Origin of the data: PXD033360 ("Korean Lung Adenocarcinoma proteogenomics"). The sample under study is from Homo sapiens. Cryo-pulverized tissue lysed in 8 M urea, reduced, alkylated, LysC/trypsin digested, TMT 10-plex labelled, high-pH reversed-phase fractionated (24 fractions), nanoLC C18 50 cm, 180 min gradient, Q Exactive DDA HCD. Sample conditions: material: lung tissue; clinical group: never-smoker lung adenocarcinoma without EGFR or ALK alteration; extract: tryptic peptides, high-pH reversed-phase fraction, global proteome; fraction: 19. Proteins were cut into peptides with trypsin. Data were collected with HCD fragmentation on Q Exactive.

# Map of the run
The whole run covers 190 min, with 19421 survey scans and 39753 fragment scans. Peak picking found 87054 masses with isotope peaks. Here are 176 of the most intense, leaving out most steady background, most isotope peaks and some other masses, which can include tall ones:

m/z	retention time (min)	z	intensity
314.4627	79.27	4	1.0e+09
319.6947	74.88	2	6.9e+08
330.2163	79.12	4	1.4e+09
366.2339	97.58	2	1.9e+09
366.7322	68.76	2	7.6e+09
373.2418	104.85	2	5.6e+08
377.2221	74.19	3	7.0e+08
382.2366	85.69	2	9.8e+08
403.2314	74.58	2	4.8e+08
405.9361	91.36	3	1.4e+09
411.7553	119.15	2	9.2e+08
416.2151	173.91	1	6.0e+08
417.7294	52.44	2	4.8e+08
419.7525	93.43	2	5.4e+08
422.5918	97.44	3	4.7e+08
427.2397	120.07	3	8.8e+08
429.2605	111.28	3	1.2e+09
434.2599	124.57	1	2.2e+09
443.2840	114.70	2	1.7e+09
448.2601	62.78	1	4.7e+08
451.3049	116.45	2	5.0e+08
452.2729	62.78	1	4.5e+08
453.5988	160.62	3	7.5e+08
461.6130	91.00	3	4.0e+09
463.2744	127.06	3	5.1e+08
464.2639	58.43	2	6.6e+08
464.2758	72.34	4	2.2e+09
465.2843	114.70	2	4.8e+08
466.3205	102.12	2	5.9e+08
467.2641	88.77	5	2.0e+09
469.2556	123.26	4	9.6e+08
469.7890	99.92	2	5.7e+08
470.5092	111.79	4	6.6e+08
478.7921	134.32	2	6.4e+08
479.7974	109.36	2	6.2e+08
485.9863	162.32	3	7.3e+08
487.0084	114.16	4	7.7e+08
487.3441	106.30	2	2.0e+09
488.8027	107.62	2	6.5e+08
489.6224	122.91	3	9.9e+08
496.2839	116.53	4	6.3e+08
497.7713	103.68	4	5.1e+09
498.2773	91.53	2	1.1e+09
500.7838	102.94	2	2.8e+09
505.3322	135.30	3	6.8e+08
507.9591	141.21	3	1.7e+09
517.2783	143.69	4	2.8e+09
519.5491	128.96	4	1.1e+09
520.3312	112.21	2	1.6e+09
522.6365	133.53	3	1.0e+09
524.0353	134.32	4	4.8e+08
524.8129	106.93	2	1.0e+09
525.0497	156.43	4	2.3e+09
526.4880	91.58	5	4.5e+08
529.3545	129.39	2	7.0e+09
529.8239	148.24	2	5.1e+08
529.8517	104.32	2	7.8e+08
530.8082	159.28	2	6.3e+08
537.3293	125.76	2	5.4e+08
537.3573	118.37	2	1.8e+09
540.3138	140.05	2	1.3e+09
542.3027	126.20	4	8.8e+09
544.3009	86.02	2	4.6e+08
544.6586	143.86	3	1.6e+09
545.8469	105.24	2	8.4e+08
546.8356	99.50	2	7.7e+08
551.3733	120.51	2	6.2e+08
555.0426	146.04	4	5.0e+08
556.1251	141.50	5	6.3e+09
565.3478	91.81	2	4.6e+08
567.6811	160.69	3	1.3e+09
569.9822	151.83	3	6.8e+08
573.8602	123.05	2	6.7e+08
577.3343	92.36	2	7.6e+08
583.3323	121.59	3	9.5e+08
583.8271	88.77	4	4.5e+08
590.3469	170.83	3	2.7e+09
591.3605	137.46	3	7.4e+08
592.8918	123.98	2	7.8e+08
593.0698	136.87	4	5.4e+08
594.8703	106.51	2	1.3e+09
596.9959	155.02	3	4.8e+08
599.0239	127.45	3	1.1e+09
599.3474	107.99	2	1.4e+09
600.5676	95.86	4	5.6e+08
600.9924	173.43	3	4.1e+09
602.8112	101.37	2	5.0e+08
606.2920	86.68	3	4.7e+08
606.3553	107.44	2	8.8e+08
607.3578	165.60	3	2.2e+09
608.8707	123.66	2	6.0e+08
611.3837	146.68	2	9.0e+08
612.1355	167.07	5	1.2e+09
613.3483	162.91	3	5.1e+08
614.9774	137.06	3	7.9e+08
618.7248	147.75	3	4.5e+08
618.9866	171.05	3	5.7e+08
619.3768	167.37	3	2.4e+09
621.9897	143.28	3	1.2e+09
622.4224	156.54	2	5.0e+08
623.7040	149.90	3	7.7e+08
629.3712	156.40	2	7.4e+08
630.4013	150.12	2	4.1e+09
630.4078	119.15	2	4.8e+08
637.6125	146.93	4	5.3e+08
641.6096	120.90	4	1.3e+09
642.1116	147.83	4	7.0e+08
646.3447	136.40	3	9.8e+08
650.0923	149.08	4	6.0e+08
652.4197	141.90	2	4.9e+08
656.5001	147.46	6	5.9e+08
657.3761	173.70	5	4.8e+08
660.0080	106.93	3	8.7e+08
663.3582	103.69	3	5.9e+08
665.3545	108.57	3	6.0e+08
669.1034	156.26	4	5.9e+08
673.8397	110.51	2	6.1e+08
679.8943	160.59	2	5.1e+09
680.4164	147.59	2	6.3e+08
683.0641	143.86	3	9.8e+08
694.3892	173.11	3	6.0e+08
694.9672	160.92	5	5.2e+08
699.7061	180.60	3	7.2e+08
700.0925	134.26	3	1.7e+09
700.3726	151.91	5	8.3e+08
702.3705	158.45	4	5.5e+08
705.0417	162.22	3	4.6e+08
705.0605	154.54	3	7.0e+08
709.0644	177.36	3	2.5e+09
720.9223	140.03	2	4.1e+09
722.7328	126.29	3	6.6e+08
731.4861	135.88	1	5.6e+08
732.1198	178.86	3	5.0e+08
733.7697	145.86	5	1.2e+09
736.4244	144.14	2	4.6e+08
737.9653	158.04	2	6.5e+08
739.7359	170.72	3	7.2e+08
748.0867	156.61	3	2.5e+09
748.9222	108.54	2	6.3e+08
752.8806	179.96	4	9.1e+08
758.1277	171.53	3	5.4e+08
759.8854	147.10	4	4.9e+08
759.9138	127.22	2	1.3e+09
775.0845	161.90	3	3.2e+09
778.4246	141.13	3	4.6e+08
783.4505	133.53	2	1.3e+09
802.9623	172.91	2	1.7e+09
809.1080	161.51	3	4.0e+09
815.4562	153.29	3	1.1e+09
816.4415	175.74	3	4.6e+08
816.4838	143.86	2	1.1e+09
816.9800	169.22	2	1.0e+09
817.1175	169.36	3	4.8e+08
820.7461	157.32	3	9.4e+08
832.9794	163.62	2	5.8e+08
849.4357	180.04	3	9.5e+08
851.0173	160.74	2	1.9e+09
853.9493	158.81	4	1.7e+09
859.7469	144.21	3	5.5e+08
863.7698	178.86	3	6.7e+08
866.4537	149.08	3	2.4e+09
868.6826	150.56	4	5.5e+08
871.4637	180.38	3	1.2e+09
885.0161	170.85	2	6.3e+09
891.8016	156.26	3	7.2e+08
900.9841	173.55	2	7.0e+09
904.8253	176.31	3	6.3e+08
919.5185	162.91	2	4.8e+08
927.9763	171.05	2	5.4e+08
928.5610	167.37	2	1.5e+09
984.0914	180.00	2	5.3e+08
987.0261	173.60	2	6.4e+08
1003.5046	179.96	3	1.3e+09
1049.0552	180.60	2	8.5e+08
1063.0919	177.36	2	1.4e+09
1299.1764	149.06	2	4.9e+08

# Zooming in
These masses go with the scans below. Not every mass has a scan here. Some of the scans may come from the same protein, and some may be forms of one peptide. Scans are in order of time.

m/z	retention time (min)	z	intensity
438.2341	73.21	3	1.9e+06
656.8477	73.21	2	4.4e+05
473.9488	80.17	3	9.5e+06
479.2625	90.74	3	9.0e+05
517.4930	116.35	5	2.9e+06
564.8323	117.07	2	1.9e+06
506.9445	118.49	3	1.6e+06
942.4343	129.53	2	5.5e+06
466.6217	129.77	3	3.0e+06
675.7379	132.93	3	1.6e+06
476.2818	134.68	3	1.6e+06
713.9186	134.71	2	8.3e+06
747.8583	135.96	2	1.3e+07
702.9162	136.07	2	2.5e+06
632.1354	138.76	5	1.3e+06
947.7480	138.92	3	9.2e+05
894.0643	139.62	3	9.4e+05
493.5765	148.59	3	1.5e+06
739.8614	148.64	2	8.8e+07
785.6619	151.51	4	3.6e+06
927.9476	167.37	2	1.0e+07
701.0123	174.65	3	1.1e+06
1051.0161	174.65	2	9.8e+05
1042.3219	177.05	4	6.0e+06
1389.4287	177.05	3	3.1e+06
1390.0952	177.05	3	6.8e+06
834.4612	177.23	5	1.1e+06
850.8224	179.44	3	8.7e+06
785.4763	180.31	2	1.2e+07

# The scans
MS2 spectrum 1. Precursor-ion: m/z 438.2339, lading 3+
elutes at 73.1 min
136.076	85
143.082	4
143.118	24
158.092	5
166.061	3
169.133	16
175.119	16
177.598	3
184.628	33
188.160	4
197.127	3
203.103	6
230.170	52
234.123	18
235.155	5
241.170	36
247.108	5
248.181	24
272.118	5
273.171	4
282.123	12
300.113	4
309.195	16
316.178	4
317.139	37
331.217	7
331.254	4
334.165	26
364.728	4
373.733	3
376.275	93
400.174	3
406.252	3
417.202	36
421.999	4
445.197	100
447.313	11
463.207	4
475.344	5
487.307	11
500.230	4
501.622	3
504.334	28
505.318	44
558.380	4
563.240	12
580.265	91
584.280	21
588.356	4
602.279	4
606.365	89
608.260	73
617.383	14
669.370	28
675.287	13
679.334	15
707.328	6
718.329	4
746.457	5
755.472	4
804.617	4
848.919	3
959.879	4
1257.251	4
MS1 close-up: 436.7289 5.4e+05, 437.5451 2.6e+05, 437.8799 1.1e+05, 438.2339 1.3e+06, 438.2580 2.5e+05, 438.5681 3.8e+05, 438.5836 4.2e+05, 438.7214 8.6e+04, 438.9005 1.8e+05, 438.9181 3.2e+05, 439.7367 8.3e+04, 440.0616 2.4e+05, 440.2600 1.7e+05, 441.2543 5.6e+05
Peak labels: 376.275 -> y1 +K[TMT6plex]; 505.318 -> y2 +E; 606.365 -> y3 +T; 317.139 -> b2 +RC[Carbamidomethyl]; 445.197 -> b3 +Q; 608.260 -> b4 +Y; 707.328 -> b5 +V; 487.307 -> y2-18; 588.356 -> y3-18; 300.113 -> b2-17; 417.202 -> a3; 580.265 -> a4; 679.334 -> a5; 136.076 -> imm Y; 230.170 -> tag ion
Top candidate: RC[Carbamidomethyl]QYVTEK[TMT6plex]
How sure: 0.99

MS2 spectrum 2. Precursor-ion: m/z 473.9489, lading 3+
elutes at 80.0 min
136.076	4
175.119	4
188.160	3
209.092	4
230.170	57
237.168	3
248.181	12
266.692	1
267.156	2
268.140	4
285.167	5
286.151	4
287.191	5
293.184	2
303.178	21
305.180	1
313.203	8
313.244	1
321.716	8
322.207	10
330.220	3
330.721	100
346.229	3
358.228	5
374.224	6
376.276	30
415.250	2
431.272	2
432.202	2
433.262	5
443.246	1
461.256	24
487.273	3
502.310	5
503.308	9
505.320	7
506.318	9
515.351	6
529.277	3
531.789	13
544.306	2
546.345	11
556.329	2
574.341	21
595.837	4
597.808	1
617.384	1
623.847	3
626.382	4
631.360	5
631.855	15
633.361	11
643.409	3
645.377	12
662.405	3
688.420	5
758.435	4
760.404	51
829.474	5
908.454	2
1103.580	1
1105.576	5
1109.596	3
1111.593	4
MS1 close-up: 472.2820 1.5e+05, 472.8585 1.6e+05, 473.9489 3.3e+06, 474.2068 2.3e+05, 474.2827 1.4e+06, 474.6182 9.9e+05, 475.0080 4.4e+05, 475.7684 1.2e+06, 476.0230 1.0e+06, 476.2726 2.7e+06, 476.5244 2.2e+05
Peak labels: 376.276 -> y1 +K[TMT6plex]; 266.692 -> y2^2 +R; 330.721 -> y3^2 +Q; 287.191 -> b1 +[TMT6plex]-G; 374.224 -> b2 +S; 461.256 -> b3 +S; 574.341 -> b4 +L; 645.377 -> b5 +A; 760.404 -> b6 +D; 515.351 -> y2-17; 643.409 -> y3-17; 322.207 -> y3-17^2; 758.435 -> y4-17; 829.474 -> y5-17; 443.246 -> b3-18; 556.329 -> b4-18; 346.229 -> a2; 433.262 -> a3; 546.345 -> a4; 617.384 -> a5; 285.167 -> internal QR; 230.170 -> tag ion
Top candidate: [TMT6plex]-GSSLADQRK[TMT6plex]
How sure: 0.99

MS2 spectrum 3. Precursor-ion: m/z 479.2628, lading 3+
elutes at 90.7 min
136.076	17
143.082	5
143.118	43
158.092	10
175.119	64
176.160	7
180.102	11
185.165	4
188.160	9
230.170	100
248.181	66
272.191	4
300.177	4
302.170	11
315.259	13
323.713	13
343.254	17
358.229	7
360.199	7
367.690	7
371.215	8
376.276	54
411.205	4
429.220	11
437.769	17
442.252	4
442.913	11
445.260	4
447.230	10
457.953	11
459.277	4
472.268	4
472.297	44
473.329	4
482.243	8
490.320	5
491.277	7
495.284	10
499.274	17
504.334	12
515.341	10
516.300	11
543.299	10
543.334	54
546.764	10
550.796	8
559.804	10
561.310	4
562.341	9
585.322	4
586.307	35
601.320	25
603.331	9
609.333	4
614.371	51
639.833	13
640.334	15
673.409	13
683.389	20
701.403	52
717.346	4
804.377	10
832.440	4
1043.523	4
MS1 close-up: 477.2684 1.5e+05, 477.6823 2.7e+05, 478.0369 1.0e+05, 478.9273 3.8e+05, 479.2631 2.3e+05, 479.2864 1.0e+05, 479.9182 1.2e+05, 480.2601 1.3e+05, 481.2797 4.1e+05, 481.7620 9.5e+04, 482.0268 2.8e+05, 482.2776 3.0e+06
Peak labels: 175.119 -> y1 +R; 459.277 -> y4 +AGR; 516.300 -> y5 +G; 603.331 -> y6 +S; 302.170 -> y6^2; 367.690 -> y7^2 +M; 411.205 -> y8^2 +S; 482.243 -> y10^2 +AA; 546.764 -> y11^2 +E; 343.254 -> b1 +[TMT6plex]-I; 472.297 -> b2 +E; 543.334 -> b3 +A; 614.371 -> b4 +A; 701.403 -> b5 +S; 832.440 -> b6 +M; 158.092 -> y1-17; 371.215 -> y3-17; 442.252 -> y4-17; 499.274 -> y5-17; 585.322 -> y6-18; 586.307 -> y6-17; 717.346 -> y7-17; 804.377 -> y8-17; 683.389 -> b5-18; 315.259 -> a1; 515.341 -> a3; 673.409 -> a5; 143.082 -> internal AA; 230.170 -> tag ion
Top candidate: [TMT6plex]-IEAASMSGAGRR isolated at M+1
How sure: 0.99

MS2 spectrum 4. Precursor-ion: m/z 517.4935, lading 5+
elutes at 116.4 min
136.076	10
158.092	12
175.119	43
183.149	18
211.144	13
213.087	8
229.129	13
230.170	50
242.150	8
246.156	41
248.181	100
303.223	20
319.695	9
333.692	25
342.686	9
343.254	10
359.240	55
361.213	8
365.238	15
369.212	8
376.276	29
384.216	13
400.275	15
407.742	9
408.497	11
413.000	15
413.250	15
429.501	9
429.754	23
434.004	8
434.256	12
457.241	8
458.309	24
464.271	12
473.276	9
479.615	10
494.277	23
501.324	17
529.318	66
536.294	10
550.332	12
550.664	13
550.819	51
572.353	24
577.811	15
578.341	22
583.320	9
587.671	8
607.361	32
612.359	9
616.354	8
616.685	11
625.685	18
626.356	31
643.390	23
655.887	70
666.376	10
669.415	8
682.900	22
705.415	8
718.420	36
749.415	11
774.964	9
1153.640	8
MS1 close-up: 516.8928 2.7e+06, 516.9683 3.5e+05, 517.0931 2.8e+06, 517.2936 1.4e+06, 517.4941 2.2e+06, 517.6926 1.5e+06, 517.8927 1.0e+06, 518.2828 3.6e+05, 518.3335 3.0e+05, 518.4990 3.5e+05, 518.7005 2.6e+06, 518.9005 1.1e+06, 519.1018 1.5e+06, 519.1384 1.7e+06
Peak labels: 376.276 -> y1 +K[TMT6plex]; 429.754 -> y4^2 +YYR; 494.277 -> y5^2 +E; 550.819 -> y6^2 +I; 607.361 -> y7^2 +L; 655.887 -> y8^2 +P; 343.254 -> b1 +[TMT6plex]-L; 705.415 -> b4 +QAY; 536.294 -> b7^2 +HTQ; 577.811 -> b8-18^2; 136.076 -> imm Y; 230.170 -> tag ion
Top candidate: [TMT6plex]-LQAYHTQTTPLIEYYRK[TMT6plex]
How sure: 0.99

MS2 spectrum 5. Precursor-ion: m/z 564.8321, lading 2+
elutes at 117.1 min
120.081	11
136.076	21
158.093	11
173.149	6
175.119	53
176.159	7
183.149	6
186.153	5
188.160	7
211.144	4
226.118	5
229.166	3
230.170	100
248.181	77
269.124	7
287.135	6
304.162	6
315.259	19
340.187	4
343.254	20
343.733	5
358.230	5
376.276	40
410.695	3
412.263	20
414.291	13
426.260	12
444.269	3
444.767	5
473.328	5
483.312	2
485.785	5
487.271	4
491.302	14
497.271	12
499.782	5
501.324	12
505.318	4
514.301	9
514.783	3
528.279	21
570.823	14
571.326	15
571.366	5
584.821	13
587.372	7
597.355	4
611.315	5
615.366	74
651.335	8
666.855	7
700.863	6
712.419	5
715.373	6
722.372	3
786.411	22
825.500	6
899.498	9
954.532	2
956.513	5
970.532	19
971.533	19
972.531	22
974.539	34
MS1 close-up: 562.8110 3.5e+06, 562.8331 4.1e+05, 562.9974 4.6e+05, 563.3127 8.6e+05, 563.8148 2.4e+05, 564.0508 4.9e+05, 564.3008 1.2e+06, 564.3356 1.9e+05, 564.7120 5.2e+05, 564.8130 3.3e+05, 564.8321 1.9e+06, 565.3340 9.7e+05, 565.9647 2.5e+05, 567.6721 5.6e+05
Peak labels: 175.119 -> y1 +R; 304.162 -> y2 +E; 514.301 -> y4 +PL; 715.373 -> y6 +SN; 786.411 -> y7 +A; 343.254 -> b1 +[TMT6plex]-I; 414.291 -> b2 +A; 501.324 -> b3 +S; 615.366 -> b4 +N; 712.419 -> b5 +P; 825.500 -> b6 +L; 158.093 -> y1-17; 287.135 -> y2-17; 497.271 -> y4-17; 611.315 -> y5-17; 483.312 -> b3-18; 597.355 -> b4-18; 315.259 -> a1; 473.328 -> a3; 587.372 -> a4; 340.187 -> internal PLE; 230.170 -> tag ion
Top candidate: [TMT6plex]-IASNPLER
How sure: 0.99

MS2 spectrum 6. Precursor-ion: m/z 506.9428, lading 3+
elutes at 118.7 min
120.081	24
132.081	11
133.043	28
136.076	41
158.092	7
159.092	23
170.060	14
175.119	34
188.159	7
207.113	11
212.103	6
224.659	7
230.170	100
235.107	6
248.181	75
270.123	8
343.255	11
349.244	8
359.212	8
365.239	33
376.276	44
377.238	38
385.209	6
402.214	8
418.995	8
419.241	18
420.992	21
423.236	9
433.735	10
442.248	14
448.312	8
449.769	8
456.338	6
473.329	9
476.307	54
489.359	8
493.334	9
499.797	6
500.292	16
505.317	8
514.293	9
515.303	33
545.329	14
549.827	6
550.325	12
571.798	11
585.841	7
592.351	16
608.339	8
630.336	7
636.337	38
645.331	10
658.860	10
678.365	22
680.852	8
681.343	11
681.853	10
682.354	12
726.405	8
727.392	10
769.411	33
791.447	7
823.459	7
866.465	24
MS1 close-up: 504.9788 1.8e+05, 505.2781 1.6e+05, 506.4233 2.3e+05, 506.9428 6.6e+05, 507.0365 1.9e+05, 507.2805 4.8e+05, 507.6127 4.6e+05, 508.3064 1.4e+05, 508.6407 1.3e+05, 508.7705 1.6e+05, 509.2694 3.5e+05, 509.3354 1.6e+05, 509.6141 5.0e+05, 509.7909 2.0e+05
Peak labels: 175.119 -> y1 +R; 419.241 -> y3 +PF; 442.248 -> y7^2; 571.798 -> y9^2 +VC[Carbamidomethyl]; 377.238 -> b1 +[TMT6plex]-F; 476.307 -> b2 +V; 636.337 -> b3 +C[Carbamidomethyl]; 158.092 -> y1-17; 402.214 -> y3-17; 769.411 -> y6-17; 385.209 -> y6-17^2; 866.465 -> y7-17; 433.735 -> y7-17^2; 349.244 -> a1; 448.312 -> a2; 608.339 -> a3; 120.081 -> imm F; 133.043 -> imm C(cam); 230.170 -> tag ion
Top candidate: [TMT6plex]-FVC[Carbamidomethyl]PPNRPFR
How sure: 0.95

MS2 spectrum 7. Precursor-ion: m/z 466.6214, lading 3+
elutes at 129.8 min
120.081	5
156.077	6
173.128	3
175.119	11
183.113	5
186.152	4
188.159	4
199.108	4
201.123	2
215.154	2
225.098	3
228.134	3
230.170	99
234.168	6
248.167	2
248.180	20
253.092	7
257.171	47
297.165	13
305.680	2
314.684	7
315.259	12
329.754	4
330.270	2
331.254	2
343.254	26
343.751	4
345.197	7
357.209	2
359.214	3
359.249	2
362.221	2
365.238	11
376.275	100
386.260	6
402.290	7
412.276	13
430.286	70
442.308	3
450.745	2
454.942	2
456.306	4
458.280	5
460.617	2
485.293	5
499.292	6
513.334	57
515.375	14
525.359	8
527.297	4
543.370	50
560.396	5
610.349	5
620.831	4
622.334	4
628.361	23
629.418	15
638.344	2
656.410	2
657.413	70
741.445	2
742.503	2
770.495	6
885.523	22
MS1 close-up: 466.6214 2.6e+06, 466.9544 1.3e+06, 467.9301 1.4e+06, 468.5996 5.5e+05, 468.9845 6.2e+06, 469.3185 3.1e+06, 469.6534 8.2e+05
Peak labels: 376.275 -> y1 +K[TMT6plex]; 513.334 -> y2 +H; 257.171 -> y2^2; 628.361 -> y3 +D; 314.684 -> y3^2; 741.445 -> y4 +L; 343.254 -> b1 +[TMT6plex]-L; 430.286 -> b2 +S; 543.370 -> b3 +L; 657.413 -> b4 +N; 770.495 -> b5 +L; 885.523 -> b6 +D; 359.249 -> y1-17; 610.349 -> y3-18; 305.680 -> y3-18^2; 362.221 -> y4-18^2; 412.276 -> b2-18; 525.359 -> b3-18; 315.259 -> a1; 402.290 -> a2; 515.375 -> a3; 629.418 -> a4; 742.503 -> a5; 460.617 -> precursor-18^3; 173.128 -> internal SL-28; 183.113 -> internal SL-18; 201.123 -> internal SL; 225.098 -> internal DH-28; 228.134 -> internal LN; 253.092 -> internal DH; 230.170 -> tag ion
Top candidate: [TMT6plex]-LSLNLDHK[TMT6plex]
How sure: 0.99

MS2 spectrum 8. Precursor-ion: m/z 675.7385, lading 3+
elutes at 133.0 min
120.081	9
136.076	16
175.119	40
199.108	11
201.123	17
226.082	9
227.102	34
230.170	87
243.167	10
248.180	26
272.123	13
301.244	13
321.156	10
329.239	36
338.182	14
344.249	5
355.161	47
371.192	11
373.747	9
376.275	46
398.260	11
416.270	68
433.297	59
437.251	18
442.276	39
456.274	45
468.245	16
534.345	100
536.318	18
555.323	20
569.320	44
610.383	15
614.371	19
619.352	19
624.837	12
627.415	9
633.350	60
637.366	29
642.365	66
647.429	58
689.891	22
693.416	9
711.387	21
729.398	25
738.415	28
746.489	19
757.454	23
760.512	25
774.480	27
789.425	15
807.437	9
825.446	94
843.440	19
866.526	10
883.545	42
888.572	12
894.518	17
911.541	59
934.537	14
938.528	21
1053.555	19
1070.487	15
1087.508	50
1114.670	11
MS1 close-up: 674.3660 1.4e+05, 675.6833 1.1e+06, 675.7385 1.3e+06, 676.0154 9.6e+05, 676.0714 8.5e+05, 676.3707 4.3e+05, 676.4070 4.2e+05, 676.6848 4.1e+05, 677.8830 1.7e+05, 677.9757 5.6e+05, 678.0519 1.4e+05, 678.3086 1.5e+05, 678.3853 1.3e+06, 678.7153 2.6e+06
Peak labels: 376.275 -> y1 +K[TMT6plex]; 433.297 -> y2 +G; 534.345 -> y3 +T; 647.429 -> y4 +I; 760.512 -> y5 +L; 888.572 -> y6 +Q; 1114.670 -> y8 +PE; 627.415 -> b3 +[TMT6plex]-RQL; 774.480 -> b4 +F; 911.541 -> b5 +H; 456.274 -> b5^2; 569.320 -> b7^2 +PE; 633.350 -> b8^2 +Q; 689.891 -> b9^2 +L; 416.270 -> y2-17; 610.383 -> b3-17; 757.454 -> b4-17; 894.518 -> b5-17; 624.837 -> b8-17^2; 746.489 -> a4; 883.545 -> a5; 199.108 -> internal PE-28; 227.102 -> internal PE; 355.161 -> internal PEQ; 371.192 -> internal EQL; 468.245 -> internal PEQL; 120.081 -> imm F; 230.170 -> tag ion
Top candidate: [TMT6plex]-RQLFHPEQLITGK[TMT6plex]
How sure: 0.70
Close rivals: [TMT6plex]-RQIFHPEQLITGK[TMT6plex] - 0.25
The sequence fits with Ile and with Leu.

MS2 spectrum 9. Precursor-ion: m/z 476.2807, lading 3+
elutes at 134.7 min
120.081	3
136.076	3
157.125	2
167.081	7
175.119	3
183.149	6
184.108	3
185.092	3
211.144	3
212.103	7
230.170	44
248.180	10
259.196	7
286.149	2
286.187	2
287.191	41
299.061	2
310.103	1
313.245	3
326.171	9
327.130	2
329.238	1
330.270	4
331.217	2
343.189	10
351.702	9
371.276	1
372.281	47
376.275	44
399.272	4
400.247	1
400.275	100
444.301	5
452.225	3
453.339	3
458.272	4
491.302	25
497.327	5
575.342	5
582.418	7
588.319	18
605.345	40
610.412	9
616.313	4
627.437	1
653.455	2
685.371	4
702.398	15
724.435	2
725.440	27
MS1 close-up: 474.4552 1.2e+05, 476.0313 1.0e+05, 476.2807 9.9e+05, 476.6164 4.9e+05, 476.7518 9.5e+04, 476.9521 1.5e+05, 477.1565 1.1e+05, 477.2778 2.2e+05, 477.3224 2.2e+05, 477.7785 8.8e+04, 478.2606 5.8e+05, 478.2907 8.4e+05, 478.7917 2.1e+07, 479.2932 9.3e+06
Peak labels: 376.275 -> y1 +K[TMT6plex]; 491.302 -> y2 +D; 605.345 -> y3 +N; 702.398 -> y4 +P; 351.702 -> y4^2; 287.191 -> b1 +[TMT6plex]-G; 400.275 -> b2 +I; 497.327 -> b3 +P; 610.412 -> b4 +L; 725.440 -> b5 +D; 588.319 -> y3-17; 685.371 -> y4-17; 343.189 -> y4-17^2; 259.196 -> a1; 372.281 -> a2; 582.418 -> a4; 183.149 -> internal IP-28; 184.108 -> internal PN-28; 211.144 -> internal IP; 212.103 -> internal PN; 326.171 -> internal PLD; 327.130 -> internal DPN; 230.170 -> tag ion
Top candidate: [TMT6plex]-GIPLDPNDK[TMT6plex]
How sure: 0.99

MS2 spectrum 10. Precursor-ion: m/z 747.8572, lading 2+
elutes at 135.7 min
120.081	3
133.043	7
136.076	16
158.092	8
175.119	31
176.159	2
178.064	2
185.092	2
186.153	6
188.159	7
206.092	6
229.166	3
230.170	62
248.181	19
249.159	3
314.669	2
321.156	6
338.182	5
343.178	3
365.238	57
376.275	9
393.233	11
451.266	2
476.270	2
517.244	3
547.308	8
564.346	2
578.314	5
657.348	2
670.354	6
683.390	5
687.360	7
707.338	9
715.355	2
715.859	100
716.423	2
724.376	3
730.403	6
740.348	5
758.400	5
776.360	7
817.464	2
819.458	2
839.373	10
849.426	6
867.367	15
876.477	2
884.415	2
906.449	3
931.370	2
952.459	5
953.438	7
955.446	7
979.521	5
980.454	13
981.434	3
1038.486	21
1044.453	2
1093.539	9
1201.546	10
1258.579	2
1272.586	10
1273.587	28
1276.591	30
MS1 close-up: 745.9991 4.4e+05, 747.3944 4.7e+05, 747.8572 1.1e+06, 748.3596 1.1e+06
Peak labels: 175.119 -> y1 +R; 338.182 -> y2 +Y; 451.266 -> y3 +L; 564.346 -> y4 +L; 724.376 -> y5 +C[Carbamidomethyl]; 884.415 -> y6 +C[Carbamidomethyl]; 955.446 -> y7 +A; 393.233 -> b1 +[TMT6plex]-Y; 931.370 -> b5; 1044.453 -> b6 +L; 158.092 -> y1-17; 321.156 -> y2-17; 1038.486 -> y8-64; 476.270 -> b2-64; 547.308 -> b3-64; 707.338 -> b4-64; 867.367 -> b5-64; 980.454 -> b6-64; 1093.539 -> b7-64; 365.238 -> a1; 715.859 -> precursor-64^2; 133.043 -> imm C(cam); 136.076 -> imm Y; 230.170 -> tag ion
Top candidate: [TMT6plex]-YM[Oxidation]AC[Carbamidomethyl]C[Carbamidomethyl]LLYR
How sure: 0.99

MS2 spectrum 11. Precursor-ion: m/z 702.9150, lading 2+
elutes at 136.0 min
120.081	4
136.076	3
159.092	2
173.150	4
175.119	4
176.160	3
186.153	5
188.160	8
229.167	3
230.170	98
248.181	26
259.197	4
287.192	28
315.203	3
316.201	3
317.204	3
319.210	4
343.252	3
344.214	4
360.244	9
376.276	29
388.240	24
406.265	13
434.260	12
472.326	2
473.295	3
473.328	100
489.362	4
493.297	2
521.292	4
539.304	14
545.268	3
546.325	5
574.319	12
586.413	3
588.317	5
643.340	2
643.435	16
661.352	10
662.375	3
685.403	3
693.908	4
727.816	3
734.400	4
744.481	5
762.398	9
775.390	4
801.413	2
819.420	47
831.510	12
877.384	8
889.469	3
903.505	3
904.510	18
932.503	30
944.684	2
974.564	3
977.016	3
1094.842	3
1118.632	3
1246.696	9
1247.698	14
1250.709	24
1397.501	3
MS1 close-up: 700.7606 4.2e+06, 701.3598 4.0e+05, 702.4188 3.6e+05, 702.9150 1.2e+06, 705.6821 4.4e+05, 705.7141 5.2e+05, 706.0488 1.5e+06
Peak labels: 376.276 -> y1 +K[TMT6plex]; 473.328 -> y2 +P; 586.413 -> y3 +L; 643.435 -> y4 +G; 744.481 -> y5 +T; 831.510 -> y6 +S; 1118.632 -> y8 +TW; 287.192 -> b1 +[TMT6plex]-G; 388.240 -> b2 +T; 574.319 -> b3 +W; 661.352 -> b4 +S; 762.398 -> b5 +T; 819.420 -> b6 +G; 932.503 -> b7 +L; 643.340 -> b4-18; 801.413 -> b6-18; 259.197 -> a1; 360.244 -> a2; 546.325 -> a3; 734.400 -> a5; 904.510 -> a7; 693.908 -> precursor-18^2; 159.092 -> imm W; 230.170 -> tag ion
Top candidate: [TMT6plex]-GTWSTGLPK[TMT6plex]
How sure: 0.99

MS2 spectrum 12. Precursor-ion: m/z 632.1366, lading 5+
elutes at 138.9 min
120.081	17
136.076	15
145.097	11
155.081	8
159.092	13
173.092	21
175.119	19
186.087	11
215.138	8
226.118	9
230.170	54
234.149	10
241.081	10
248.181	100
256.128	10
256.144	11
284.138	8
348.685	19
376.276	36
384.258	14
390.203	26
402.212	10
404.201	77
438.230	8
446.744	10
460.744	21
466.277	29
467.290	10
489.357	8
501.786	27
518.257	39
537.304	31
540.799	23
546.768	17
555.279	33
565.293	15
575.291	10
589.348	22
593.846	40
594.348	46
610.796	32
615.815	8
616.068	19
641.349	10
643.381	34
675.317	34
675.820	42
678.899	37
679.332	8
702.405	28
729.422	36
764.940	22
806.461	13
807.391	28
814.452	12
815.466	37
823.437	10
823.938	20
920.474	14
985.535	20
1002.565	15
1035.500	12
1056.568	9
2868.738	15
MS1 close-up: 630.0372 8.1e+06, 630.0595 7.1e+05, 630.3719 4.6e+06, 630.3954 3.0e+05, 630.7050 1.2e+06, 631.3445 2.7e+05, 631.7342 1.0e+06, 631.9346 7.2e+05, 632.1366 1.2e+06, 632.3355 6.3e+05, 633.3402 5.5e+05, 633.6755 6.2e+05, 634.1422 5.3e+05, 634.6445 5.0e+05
Peak labels: 175.119 -> y1 +R; 466.277 -> y4 +PPP; 1002.565 -> y8; 501.786 -> y8^2; 537.304 -> y9^2 +A; 593.846 -> y10^2 +L; 643.381 -> y11^2 +V; 678.899 -> y12^2 +A; 729.422 -> y13^2 +T; 764.940 -> y14^2 +A; 815.466 -> y15^2 +T; 702.405 -> y6-17; 985.535 -> y8-17; 1056.568 -> y9-17; 806.461 -> y15-18^2; 565.293 -> b3-64; 679.332 -> b5-64; 807.391 -> b6-64; 920.474 -> b7-64; 1035.500 -> b8-64; 159.092 -> imm W; 230.170 -> tag ion; 594.348 -> y10^2+i
Top candidate: [TMT6plex]-HM[Oxidation]DGGQIDGQEITATAVLAPWPRPPPR isolated at M+1
How sure: 0.85

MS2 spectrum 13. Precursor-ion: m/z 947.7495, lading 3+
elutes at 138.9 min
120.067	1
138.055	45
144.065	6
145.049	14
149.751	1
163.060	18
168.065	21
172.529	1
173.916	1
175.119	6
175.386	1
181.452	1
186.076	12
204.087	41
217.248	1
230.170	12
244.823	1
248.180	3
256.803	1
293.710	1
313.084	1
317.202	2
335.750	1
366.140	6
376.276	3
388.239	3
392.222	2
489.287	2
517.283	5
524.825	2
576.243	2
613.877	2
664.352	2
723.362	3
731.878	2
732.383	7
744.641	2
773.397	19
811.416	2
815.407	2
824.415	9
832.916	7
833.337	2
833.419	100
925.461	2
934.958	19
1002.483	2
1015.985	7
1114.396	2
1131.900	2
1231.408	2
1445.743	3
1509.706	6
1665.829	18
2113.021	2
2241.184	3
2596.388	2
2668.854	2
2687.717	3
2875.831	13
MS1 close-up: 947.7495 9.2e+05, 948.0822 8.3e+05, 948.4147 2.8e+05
Peak labels: 175.119 -> y1 +R; 317.202 -> b1 +[TMT6plex]-S; 388.239 -> b2 +A; 517.283 -> b3 +E; 664.352 -> b4 +F; 811.416 -> b5 +F; 925.461 -> b6 +N; 489.287 -> a3; 138.055 -> ox HexNAc fragment; 144.065 -> ox HexNAc fragment; 168.065 -> ox HexNAc-2H2O; 186.076 -> ox HexNAc-H2O; 204.087 -> ox HexNAc; 366.140 -> ox HexHexNAc; 731.878 -> Y0^2; 833.419 -> Y1^2; 934.958 -> Y2^2; 1015.985 -> Y3^2; 1665.829 -> Y1; 230.170 -> tag ion
Top candidate: [TMT6plex]-SAEFFN[Glycan:HexNAc2Hex6]YTVR
How sure: 0.90

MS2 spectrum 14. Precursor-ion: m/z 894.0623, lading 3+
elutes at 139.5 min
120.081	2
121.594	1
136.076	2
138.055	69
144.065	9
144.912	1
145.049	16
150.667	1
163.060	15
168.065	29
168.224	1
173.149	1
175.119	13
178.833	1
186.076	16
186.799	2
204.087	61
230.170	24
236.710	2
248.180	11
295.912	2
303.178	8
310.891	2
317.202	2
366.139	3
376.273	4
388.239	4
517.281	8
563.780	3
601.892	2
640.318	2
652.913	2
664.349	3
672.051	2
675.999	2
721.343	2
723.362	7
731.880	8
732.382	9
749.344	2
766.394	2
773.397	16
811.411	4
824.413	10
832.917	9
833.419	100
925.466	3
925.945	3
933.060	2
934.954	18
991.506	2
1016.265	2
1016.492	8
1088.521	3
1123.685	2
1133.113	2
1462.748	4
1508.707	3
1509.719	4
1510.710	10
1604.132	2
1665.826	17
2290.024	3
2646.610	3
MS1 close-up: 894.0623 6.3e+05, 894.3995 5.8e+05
Peak labels: 175.119 -> y1 +R; 317.202 -> b1 +[TMT6plex]-S; 388.239 -> b2 +A; 517.281 -> b3 +E; 664.349 -> b4 +F; 811.411 -> b5 +F; 925.466 -> b6 +N; 1088.521 -> b7 +Y; 138.055 -> ox HexNAc fragment; 144.065 -> ox HexNAc fragment; 168.065 -> ox HexNAc-2H2O; 186.076 -> ox HexNAc-H2O; 204.087 -> ox HexNAc; 366.139 -> ox HexHexNAc; 731.880 -> Y0^2; 833.419 -> Y1^2; 934.954 -> Y2^2; 1462.748 -> Y0; 1665.826 -> Y1; 120.081 -> imm F; 136.076 -> imm Y; 230.170 -> tag ion; 732.382 -> Y0^2+i
Top candidate: [TMT6plex]-SAEFFN[Glycan:HexNAc2Hex5]YTVR isolated at M+1
How sure: 0.90

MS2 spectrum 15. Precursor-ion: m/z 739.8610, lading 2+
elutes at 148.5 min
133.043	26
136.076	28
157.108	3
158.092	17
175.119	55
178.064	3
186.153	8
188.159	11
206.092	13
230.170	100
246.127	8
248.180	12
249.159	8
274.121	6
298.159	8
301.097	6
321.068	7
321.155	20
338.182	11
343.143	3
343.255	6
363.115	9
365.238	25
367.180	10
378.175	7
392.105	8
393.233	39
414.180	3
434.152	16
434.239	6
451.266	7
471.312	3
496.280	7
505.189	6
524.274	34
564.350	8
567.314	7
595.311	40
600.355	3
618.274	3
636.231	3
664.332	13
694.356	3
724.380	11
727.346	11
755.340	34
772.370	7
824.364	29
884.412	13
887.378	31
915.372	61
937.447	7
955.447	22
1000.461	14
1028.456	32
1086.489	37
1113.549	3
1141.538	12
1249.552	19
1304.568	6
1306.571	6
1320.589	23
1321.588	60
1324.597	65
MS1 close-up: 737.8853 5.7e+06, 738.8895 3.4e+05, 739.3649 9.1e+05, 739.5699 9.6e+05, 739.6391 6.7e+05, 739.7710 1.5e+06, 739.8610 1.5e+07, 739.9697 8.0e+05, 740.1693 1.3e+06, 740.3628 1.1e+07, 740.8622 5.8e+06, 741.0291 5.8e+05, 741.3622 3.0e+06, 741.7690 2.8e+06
Against scan 10, the neutral mass is about 15.99 Da lighter. The peaks in common include scan 10's b1, y1, y2, y3, y4, y5, y6 and y7. Moved by the same mass: that scan's b5 to 915.372, b6 to 1028.456.
Peak labels: 175.119 -> y1 +R; 338.182 -> y2 +Y; 451.266 -> y3 +L; 564.350 -> y4 +L; 724.380 -> y5 +C[Carbamidomethyl]; 884.412 -> y6 +C[Carbamidomethyl]; 955.447 -> y7 +A; 1086.489 -> y8 +M; 393.233 -> b1 +[TMT6plex]-Y; 524.274 -> b2 +M; 595.311 -> b3 +A; 755.340 -> b4 +C[Carbamidomethyl]; 915.372 -> b5 +C[Carbamidomethyl]; 1028.456 -> b6 +L; 1141.538 -> b7 +L; 157.108 -> y1-18; 158.092 -> y1-17; 321.155 -> y2-17; 434.239 -> y3-17; 365.238 -> a1; 496.280 -> a2; 567.314 -> a3; 727.346 -> a4; 887.378 -> a5; 1000.461 -> a6; 1113.549 -> a7; 246.127 -> internal C[Carbamidomethyl]L-28; 274.121 -> internal C[Carbamidomethyl]L; 321.068 -> internal C[Carbamidomethyl]C[Carbamidomethyl]; 363.115 -> internal MAC[Carbamidomethyl]; 392.105 -> internal AC[Carbamidomethyl]C[Carbamidomethyl]; 434.152 -> internal C[Carbamidomethyl]C[Carbamidomethyl]L; 505.189 -> internal AC[Carbamidomethyl]C[Carbamidomethyl]L; 133.043 -> imm C(cam); 136.076 -> imm Y; 230.170 -> tag ion
Top candidate: [TMT6plex]-YMAC[Carbamidomethyl]C[Carbamidomethyl]LLYR
How sure: 0.99

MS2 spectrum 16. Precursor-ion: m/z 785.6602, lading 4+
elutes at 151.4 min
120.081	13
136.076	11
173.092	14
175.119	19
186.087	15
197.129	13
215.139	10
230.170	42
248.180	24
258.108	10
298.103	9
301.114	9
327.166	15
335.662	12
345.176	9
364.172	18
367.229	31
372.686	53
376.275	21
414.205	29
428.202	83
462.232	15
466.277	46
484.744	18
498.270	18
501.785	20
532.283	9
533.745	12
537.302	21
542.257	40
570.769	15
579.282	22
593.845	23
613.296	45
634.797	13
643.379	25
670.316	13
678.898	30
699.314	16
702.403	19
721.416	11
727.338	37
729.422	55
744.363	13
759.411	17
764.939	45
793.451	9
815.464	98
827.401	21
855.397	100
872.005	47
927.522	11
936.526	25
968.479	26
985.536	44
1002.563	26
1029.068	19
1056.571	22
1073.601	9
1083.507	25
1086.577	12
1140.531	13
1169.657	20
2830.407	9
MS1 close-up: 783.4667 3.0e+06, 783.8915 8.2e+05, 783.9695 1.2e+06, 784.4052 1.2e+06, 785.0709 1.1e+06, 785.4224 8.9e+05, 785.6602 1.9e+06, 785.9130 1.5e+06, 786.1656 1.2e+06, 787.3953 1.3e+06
Peak labels: 175.119 -> y1 +R; 466.277 -> y4 +PPP; 1002.563 -> y8; 501.785 -> y8^2; 1073.601 -> y9 +A; 537.302 -> y9^2; 593.845 -> y10^2 +L; 643.379 -> y11^2 +V; 678.898 -> y12^2 +A; 729.422 -> y13^2 +T; 764.939 -> y14^2 +A; 815.464 -> y15^2 +T; 872.005 -> y16^2 +I; 936.526 -> y17^2 +E; 1029.068 -> y19^2 +GQ; 1086.577 -> y20^2 +D; 367.229 -> b1 +[TMT6plex]-H; 498.270 -> b2 +M; 613.296 -> b3 +D; 670.316 -> b4 +G; 335.662 -> b4^2; 727.338 -> b5 +G; 364.172 -> b5^2; 855.397 -> b6 +Q; 428.202 -> b6^2; 968.479 -> b7 +I; 484.744 -> b7^2; 1083.507 -> b8 +D; 542.257 -> b8^2; 1140.531 -> b9 +G; 570.769 -> b9^2; 634.797 -> b10^2 +Q; 699.314 -> b11^2 +E; 702.403 -> y6-17; 985.536 -> y8-17; 1056.571 -> y9-17; 1169.657 -> y10-17; 927.522 -> y17-18^2; 533.745 -> b8-17^2; 827.401 -> a6; 173.092 -> internal TA; 186.087 -> internal GQ; 197.129 -> internal IT-18; 215.139 -> internal IT; 258.108 -> internal QE; 301.114 -> internal DGQ; 345.176 -> internal TATA; 230.170 -> tag ion
Top candidate: [TMT6plex]-HMDGGQIDGQEITATAVLAPWPRPPPR
How sure: 0.99

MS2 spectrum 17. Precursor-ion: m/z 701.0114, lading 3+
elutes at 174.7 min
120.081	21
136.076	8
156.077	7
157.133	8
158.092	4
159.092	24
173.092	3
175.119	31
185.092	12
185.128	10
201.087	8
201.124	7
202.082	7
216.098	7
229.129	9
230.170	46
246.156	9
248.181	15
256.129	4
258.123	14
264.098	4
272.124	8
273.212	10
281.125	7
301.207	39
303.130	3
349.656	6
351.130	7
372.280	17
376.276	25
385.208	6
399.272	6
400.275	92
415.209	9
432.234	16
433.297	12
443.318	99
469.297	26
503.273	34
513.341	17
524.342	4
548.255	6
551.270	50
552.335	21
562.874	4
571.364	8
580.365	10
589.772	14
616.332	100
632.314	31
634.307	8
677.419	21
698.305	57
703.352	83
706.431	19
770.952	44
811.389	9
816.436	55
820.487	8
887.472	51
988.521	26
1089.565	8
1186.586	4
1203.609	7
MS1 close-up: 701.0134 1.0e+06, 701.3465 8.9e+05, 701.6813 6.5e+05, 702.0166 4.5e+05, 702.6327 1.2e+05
Peak labels: 175.119 -> y1 +R; 246.156 -> y2 +A; 432.234 -> y3 +W; 503.273 -> y4 +A; 632.314 -> y5 +E; 703.352 -> y6 +A; 816.436 -> y7 +I; 887.472 -> y8 +A; 988.521 -> y9 +T; 1089.565 -> y10 +T; 1203.609 -> y11 +N; 301.207 -> b1 +[TMT6plex]-A; 400.275 -> b2 +V; 551.270 -> b3 +C[Trioxidation]; 698.305 -> b4 +M[Oxidation]; 811.389 -> b5 +L; 158.092 -> y1-17; 229.129 -> y2-17; 415.209 -> y3-17; 1186.586 -> y11-17; 634.307 -> b4-64; 273.212 -> a1; 372.280 -> a2; 157.133 -> internal AI-28; 173.092 -> internal TA; 185.128 -> internal AI; 201.087 -> internal AE; 201.124 -> internal LS; 202.082 -> internal SN; 216.098 -> internal NT; 258.123 -> internal AW; 272.124 -> internal AEA; 303.130 -> internal SNT; 385.208 -> internal AIAE; 159.092 -> imm W; 230.170 -> tag ion
Top candidate: [TMT6plex]-AVC[Trioxidation]M[Oxidation]LSNTTAIAEAWAR
How sure: 0.90

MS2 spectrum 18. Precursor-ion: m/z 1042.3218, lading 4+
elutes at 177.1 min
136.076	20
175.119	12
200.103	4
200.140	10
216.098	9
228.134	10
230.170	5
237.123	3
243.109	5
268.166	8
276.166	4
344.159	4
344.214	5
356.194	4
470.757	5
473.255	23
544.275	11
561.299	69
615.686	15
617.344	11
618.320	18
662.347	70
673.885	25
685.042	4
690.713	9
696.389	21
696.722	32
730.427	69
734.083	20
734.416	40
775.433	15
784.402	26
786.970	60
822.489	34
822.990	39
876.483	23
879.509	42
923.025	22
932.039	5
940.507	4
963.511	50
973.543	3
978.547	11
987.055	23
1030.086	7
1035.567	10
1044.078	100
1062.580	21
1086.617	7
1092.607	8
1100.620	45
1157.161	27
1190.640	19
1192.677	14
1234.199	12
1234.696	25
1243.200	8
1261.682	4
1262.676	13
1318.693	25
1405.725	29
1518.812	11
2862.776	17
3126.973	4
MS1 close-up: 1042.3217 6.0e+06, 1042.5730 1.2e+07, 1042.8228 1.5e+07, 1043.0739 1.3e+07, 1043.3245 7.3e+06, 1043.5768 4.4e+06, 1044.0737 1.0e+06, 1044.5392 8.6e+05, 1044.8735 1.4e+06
Peak labels: 175.119 -> y1 +R; 276.166 -> y2 +T; 561.299 -> y5 +PTS; 662.347 -> y6 +T; 775.433 -> y7 +I; 876.483 -> y8 +T; 963.511 -> y9 +S; 1062.580 -> y10 +V; 1190.640 -> y11 +Q; 1261.682 -> y12 +A; 1318.693 -> y13 +G; 1405.725 -> y14 +S; 1518.812 -> y15 +L; 344.214 -> b1 +[TMT6plex]-N; 473.255 -> b2 +E; 784.402 -> b5 +PVD; 940.507 -> b6 +R; 470.757 -> b6^2; 617.344 -> b9^2 +PPV; 673.885 -> b10^2 +L; 730.427 -> b11^2 +L; 786.970 -> b12^2 +I; 822.489 -> b13^2 +A; 879.509 -> b14^2 +N; 923.025 -> b15^2 +S; 987.055 -> b16^2 +Q; 1044.078 -> b17^2 +N; 1100.620 -> b18^2 +I; 1157.161 -> b19^2 +L; 1192.677 -> b20^2 +A; 1243.200 -> b21^2 +T; 544.275 -> y5-17; 978.547 -> b16-17^2; 1035.567 -> b17-17^2; 1234.199 -> b21-18^2; 1234.696 -> b21-17^2; 200.103 -> internal AQ; 200.140 -> internal NI-28; 216.098 -> internal SQ; 228.134 -> internal NI; 243.109 -> internal QN; 344.159 -> internal SGAQ; 356.194 -> internal QNI; 136.076 -> imm Y; 230.170 -> tag ion; 822.990 -> b13^2+i
Top candidate: [TMT6plex]-NEPVDRPPVLLIANSQNILATYLSGAQVSTITPTSTR
How sure: 0.99

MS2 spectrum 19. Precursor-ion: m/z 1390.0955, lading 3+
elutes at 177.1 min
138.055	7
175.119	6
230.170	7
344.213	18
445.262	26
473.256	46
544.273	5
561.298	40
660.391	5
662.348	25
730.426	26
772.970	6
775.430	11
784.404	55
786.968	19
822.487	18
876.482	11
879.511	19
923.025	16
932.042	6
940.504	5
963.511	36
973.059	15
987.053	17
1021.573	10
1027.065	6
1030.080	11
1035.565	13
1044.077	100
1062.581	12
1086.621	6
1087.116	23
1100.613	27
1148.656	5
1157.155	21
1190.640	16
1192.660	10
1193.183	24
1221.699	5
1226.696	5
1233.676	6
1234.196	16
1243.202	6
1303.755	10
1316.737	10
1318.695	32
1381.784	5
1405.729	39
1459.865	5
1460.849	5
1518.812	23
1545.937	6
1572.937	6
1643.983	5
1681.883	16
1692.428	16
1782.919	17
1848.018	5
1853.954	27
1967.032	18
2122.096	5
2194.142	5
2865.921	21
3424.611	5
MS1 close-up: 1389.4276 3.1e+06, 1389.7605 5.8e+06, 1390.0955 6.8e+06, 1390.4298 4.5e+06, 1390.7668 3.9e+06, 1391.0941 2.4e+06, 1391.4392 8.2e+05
Peak labels: 175.119 -> y1 +R; 561.298 -> y5; 662.348 -> y6 +T; 775.430 -> y7 +I; 876.482 -> y8 +T; 963.511 -> y9 +S; 1062.581 -> y10 +V; 1190.640 -> y11 +Q; 1318.695 -> y13 +GA; 1405.729 -> y14 +S; 1518.812 -> y15 +L; 1681.883 -> y16 +Y; 1782.919 -> y17 +T; 1853.954 -> y18 +A; 1967.032 -> y19 +L; 344.213 -> b1 +[TMT6plex]-N; 473.256 -> b2 +E; 784.404 -> b5 +PVD; 940.504 -> b6 +R; 1233.676 -> b9 +PPV; 730.426 -> b11^2 +LL; 1572.937 -> b12 +I; 786.968 -> b12^2; 1643.983 -> b13 +A; 822.487 -> b13^2; 879.511 -> b14^2 +N; 923.025 -> b15^2 +S; 987.053 -> b16^2 +Q; 1044.077 -> b17^2 +N; 1100.613 -> b18^2 +I; 1157.155 -> b19^2 +L; 1243.202 -> b21^2 +AT; 544.273 -> y5-17; 1035.565 -> b17-17^2; 1148.656 -> b19-17^2; 1234.196 -> b21-18^2; 445.262 -> a2; 230.170 -> tag ion
Top candidate: [TMT6plex]-NEPVDRPPVLLIANSQNILATYLSGAQVSTITPTSTR isolated at M+2
How sure: 0.99

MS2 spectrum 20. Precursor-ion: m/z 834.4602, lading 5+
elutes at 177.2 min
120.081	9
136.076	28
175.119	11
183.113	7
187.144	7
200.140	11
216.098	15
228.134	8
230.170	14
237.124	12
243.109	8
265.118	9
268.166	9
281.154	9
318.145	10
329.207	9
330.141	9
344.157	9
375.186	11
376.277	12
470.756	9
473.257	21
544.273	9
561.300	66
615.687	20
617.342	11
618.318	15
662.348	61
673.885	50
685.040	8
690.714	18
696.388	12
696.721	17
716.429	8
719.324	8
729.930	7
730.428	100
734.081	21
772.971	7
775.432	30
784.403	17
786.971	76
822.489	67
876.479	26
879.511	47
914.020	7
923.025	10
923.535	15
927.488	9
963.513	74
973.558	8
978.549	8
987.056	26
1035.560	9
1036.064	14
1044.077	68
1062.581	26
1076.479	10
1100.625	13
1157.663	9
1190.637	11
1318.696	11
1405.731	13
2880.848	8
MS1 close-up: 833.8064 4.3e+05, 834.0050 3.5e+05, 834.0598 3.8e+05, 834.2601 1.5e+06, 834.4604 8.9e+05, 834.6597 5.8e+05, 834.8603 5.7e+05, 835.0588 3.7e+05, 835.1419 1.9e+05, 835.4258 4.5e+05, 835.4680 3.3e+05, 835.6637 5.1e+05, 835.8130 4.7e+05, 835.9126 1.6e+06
Peak labels: 175.119 -> y1 +R; 561.300 -> y5; 281.154 -> y5^2; 662.348 -> y6 +T; 775.432 -> y7 +I; 876.479 -> y8 +T; 963.513 -> y9 +S; 1062.581 -> y10 +V; 1190.637 -> y11 +Q; 1318.696 -> y13 +GA; 1405.731 -> y14 +S; 927.488 -> y18^2; 473.257 -> b2 +[TMT6plex]-NE; 784.403 -> b5 +PVD; 470.756 -> b6^2 +R; 617.342 -> b9^2 +PPV; 673.885 -> b10^2 +L; 730.428 -> b11^2 +L; 786.971 -> b12^2 +I; 822.489 -> b13^2 +A; 879.511 -> b14^2 +N; 923.025 -> b15^2 +S; 987.056 -> b16^2 +Q; 1044.077 -> b17^2 +N; 1100.625 -> b18^2 +I; 544.273 -> y5-17; 914.020 -> b15-18^2; 978.549 -> b16-17^2; 1035.560 -> b17-17^2; 200.140 -> internal NI-28; 216.098 -> internal SQ; 228.134 -> internal NI; 237.124 -> internal TY-28; 243.109 -> internal QN; 265.118 -> internal TY; 330.141 -> internal NSQ; 344.157 -> internal SGAQ; 136.076 -> imm Y; 230.170 -> tag ion; 923.535 -> b15^2+i; 1036.064 -> b17-17^2+i
Top candidate: [TMT6plex]-NEPVDRPPVLLIANSQNILATYLSGAQVSTITPTSTR isolated at M+2
How sure: 0.99

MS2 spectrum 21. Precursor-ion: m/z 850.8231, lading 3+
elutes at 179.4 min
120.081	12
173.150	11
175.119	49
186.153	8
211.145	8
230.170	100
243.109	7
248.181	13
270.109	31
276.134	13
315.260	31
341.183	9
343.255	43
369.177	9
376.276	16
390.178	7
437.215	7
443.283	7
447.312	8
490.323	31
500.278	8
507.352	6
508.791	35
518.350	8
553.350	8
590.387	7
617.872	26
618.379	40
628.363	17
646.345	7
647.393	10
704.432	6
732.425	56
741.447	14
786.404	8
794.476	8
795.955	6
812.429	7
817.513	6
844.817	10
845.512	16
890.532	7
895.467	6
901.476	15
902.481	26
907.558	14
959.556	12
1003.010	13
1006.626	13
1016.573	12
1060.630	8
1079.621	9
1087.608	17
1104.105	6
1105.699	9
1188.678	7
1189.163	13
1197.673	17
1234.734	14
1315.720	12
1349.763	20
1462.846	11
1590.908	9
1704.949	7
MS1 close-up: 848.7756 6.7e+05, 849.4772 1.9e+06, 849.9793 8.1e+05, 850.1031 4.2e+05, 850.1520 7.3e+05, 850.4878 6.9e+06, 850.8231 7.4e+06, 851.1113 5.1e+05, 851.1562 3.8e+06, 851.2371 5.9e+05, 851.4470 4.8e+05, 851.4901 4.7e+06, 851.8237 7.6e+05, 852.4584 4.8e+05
Peak labels: 175.119 -> y1 +R; 437.215 -> y3 +FD; 794.476 -> y4 +K[TMT6plex]; 907.558 -> y5 +L; 1006.626 -> y6 +V; 1105.699 -> y7 +V; 553.350 -> y7^2; 1234.734 -> y8 +E; 617.872 -> y8^2; 1349.763 -> y9 +D; 1462.846 -> y10 +L; 1590.908 -> y12 +GA; 795.955 -> y12^2; 1704.949 -> y13 +N; 1104.105 -> y17^2; 343.255 -> b1 +[TMT6plex]-I; 490.323 -> b2 +F; 618.379 -> b3 +Q; 732.425 -> b4 +N; 845.512 -> b5 +L; 959.556 -> b6 +N; 1016.573 -> b7 +G; 1087.608 -> b8 +A; 1315.720 -> b10 +LD; 890.532 -> y5-17; 315.260 -> a1; 590.387 -> a3; 704.432 -> a4; 817.513 -> a5; 844.817 -> precursor-17^3; 243.109 -> internal QN; 276.134 -> internal FQ; 390.178 -> internal FQN; 120.081 -> imm F; 230.170 -> tag ion
Top candidate: [TMT6plex]-IFQNLNGALDEVVLK[TMT6plex]FDR isolated at M+1
How sure: 0.99

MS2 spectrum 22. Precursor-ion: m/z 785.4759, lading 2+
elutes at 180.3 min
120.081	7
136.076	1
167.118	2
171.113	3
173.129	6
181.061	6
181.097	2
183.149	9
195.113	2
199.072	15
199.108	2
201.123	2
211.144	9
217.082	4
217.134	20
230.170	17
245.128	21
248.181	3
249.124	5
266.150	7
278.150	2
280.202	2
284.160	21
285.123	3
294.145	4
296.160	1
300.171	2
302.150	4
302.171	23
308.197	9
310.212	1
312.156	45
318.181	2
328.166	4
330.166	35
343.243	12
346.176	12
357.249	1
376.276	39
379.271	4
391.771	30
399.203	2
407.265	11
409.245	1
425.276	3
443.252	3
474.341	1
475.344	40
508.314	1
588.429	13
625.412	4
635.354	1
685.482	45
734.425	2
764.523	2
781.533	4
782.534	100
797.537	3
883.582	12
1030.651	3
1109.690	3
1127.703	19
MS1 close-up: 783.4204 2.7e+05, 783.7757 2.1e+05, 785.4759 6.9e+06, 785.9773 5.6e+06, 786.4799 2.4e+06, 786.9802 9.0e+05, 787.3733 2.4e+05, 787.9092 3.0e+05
Peak labels: 376.276 -> y1 +K[TMT6plex]; 475.344 -> y2 +V; 588.429 -> y3 +I; 685.482 -> y4 +P; 782.534 -> y5 +P; 883.582 -> y6 +T; 1030.651 -> y7 +F; 1127.703 -> y8 +P; 217.082 -> b2 +[Acetyl]-SS; 330.166 -> b3 +I; 443.252 -> b4 +L; 1109.690 -> y8-18; 199.072 -> b2-18; 312.156 -> b3-18; 302.171 -> a3; 167.118 -> internal PP-28; 171.113 -> internal TP-28; 173.129 -> internal SI-28; 181.097 -> internal TP-18; 183.149 -> internal LP-28; 195.113 -> internal PP; 199.108 -> internal TP; 201.123 -> internal SI; 211.144 -> internal LP; 217.134 -> internal PF-28; 245.128 -> internal PF; 249.124 -> internal FT; 278.150 -> internal TPP-18; 296.160 -> internal TPP; 308.197 -> internal PPI; 310.212 -> internal PIV; 328.166 -> internal PFT-18; 346.176 -> internal PFT; 407.265 -> internal PPIV; 409.245 -> internal TPPI; 120.081 -> imm F; 230.170 -> tag ion
Top candidate: [Acetyl]-SSILPFTPPIVK[TMT6plex]
How sure: 0.99

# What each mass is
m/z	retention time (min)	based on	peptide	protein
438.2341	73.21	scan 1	RC[Carbamidomethyl]QYVTEK[TMT6plex]	ALDOA (or a close relative)
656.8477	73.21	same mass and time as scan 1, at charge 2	RC[Carbamidomethyl]QYVTEK[TMT6plex]	ALDOA (or a close relative)
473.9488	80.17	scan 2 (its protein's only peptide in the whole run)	[TMT6plex]-GSSLADQRK[TMT6plex]	TOM1 (rests on one peptide)
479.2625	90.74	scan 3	[TMT6plex]-IEAASMSGAGRR isolated at M+1	LRP1
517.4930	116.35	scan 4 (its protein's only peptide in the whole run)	[TMT6plex]-LQAYHTQTTPLIEYYRK[TMT6plex]	AK2 (rests on one peptide)
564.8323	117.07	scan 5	[TMT6plex]-IASNPLER	TASOR
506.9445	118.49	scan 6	[TMT6plex]-FVC[Carbamidomethyl]PPNRPFR	LRP1
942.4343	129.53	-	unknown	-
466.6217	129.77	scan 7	[TMT6plex]-LSLNLDHK[TMT6plex]	PLOD3
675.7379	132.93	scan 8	[TMT6plex]-RQLFHPEQLITGK[TMT6plex] (I or L uncertain)	TUBA1B (or a close relative)
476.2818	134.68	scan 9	[TMT6plex]-GIPLDPNDK[TMT6plex]	LRP1
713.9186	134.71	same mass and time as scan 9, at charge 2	[TMT6plex]-GIPLDPNDK[TMT6plex]	LRP1
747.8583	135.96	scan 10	[TMT6plex]-YM[Oxidation]AC[Carbamidomethyl]C[Carbamidomethyl]LLYR	TUBA1B (or a close relative)
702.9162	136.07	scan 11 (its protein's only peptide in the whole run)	[TMT6plex]-GTWSTGLPK[TMT6plex]	PQBP1 (rests on one peptide)
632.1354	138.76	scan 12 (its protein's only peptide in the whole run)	[TMT6plex]-HM[Oxidation]DGGQIDGQEITATAVLAPWPRPPPR isolated at M+1	RNPS1 (rests on one peptide)
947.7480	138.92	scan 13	[TMT6plex]-SAEFFN[Glycan:HexNAc2Hex6]YTVR	PLOD3
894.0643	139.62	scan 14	[TMT6plex]-SAEFFN[Glycan:HexNAc2Hex5]YTVR isolated at M+1	PLOD3
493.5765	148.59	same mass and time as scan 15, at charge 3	[TMT6plex]-YMAC[Carbamidomethyl]C[Carbamidomethyl]LLYR	TUBA1B (or a close relative)
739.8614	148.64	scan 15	[TMT6plex]-YMAC[Carbamidomethyl]C[Carbamidomethyl]LLYR	TUBA1B (or a close relative)
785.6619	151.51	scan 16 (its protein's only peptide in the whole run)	[TMT6plex]-HMDGGQIDGQEITATAVLAPWPRPPPR	RNPS1 (rests on one peptide)
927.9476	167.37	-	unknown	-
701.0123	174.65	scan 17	[TMT6plex]-AVC[Trioxidation]M[Oxidation]LSNTTAIAEAWAR	TUBA1B (or a close relative)
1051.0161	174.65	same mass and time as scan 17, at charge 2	[TMT6plex]-AVC[Trioxidation]M[Oxidation]LSNTTAIAEAWAR	TUBA1B (or a close relative)
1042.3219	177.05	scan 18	[TMT6plex]-NEPVDRPPVLLIANSQNILATYLSGAQVSTITPTSTR	LRP1
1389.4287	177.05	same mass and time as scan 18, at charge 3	[TMT6plex]-NEPVDRPPVLLIANSQNILATYLSGAQVSTITPTSTR	LRP1
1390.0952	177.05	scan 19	[TMT6plex]-NEPVDRPPVLLIANSQNILATYLSGAQVSTITPTSTR isolated at M+2	LRP1
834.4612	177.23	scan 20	[TMT6plex]-NEPVDRPPVLLIANSQNILATYLSGAQVSTITPTSTR isolated at M+2	LRP1
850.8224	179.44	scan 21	[TMT6plex]-IFQNLNGALDEVVLK[TMT6plex]FDR isolated at M+1	PLOD3
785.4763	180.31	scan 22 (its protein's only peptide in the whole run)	[Acetyl]-SSILPFTPPIVK[TMT6plex]	SMAD3 (rests on one peptide)

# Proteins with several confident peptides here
- Scans 3, 6, 9, 18, 19 and 20: 4 peptides of Prolow-density lipoprotein receptor-related protein 1 (LRP1, Q07954). These scans cover residues 192-228, 1413-1424, 1903-1911 and 3693-3702 of its 4544 residues.
- Scans 7, 13, 14 and 21: 3 peptides of Multifunctional procollagen lysine hydroxylase and glycosyltransferase LH3 (PLOD3, O60568). These scans cover residues 58-67, 208-215 and 218-235 of its 738 residues.
- Scans 8, 10, 15 and 17: 3 peptides of Tubulin alpha-1B chain (TUBA1B, P68363). These scans cover residues 84-96, 312-320 and 374-390 of its 451 residues. Each could also come from a close relative.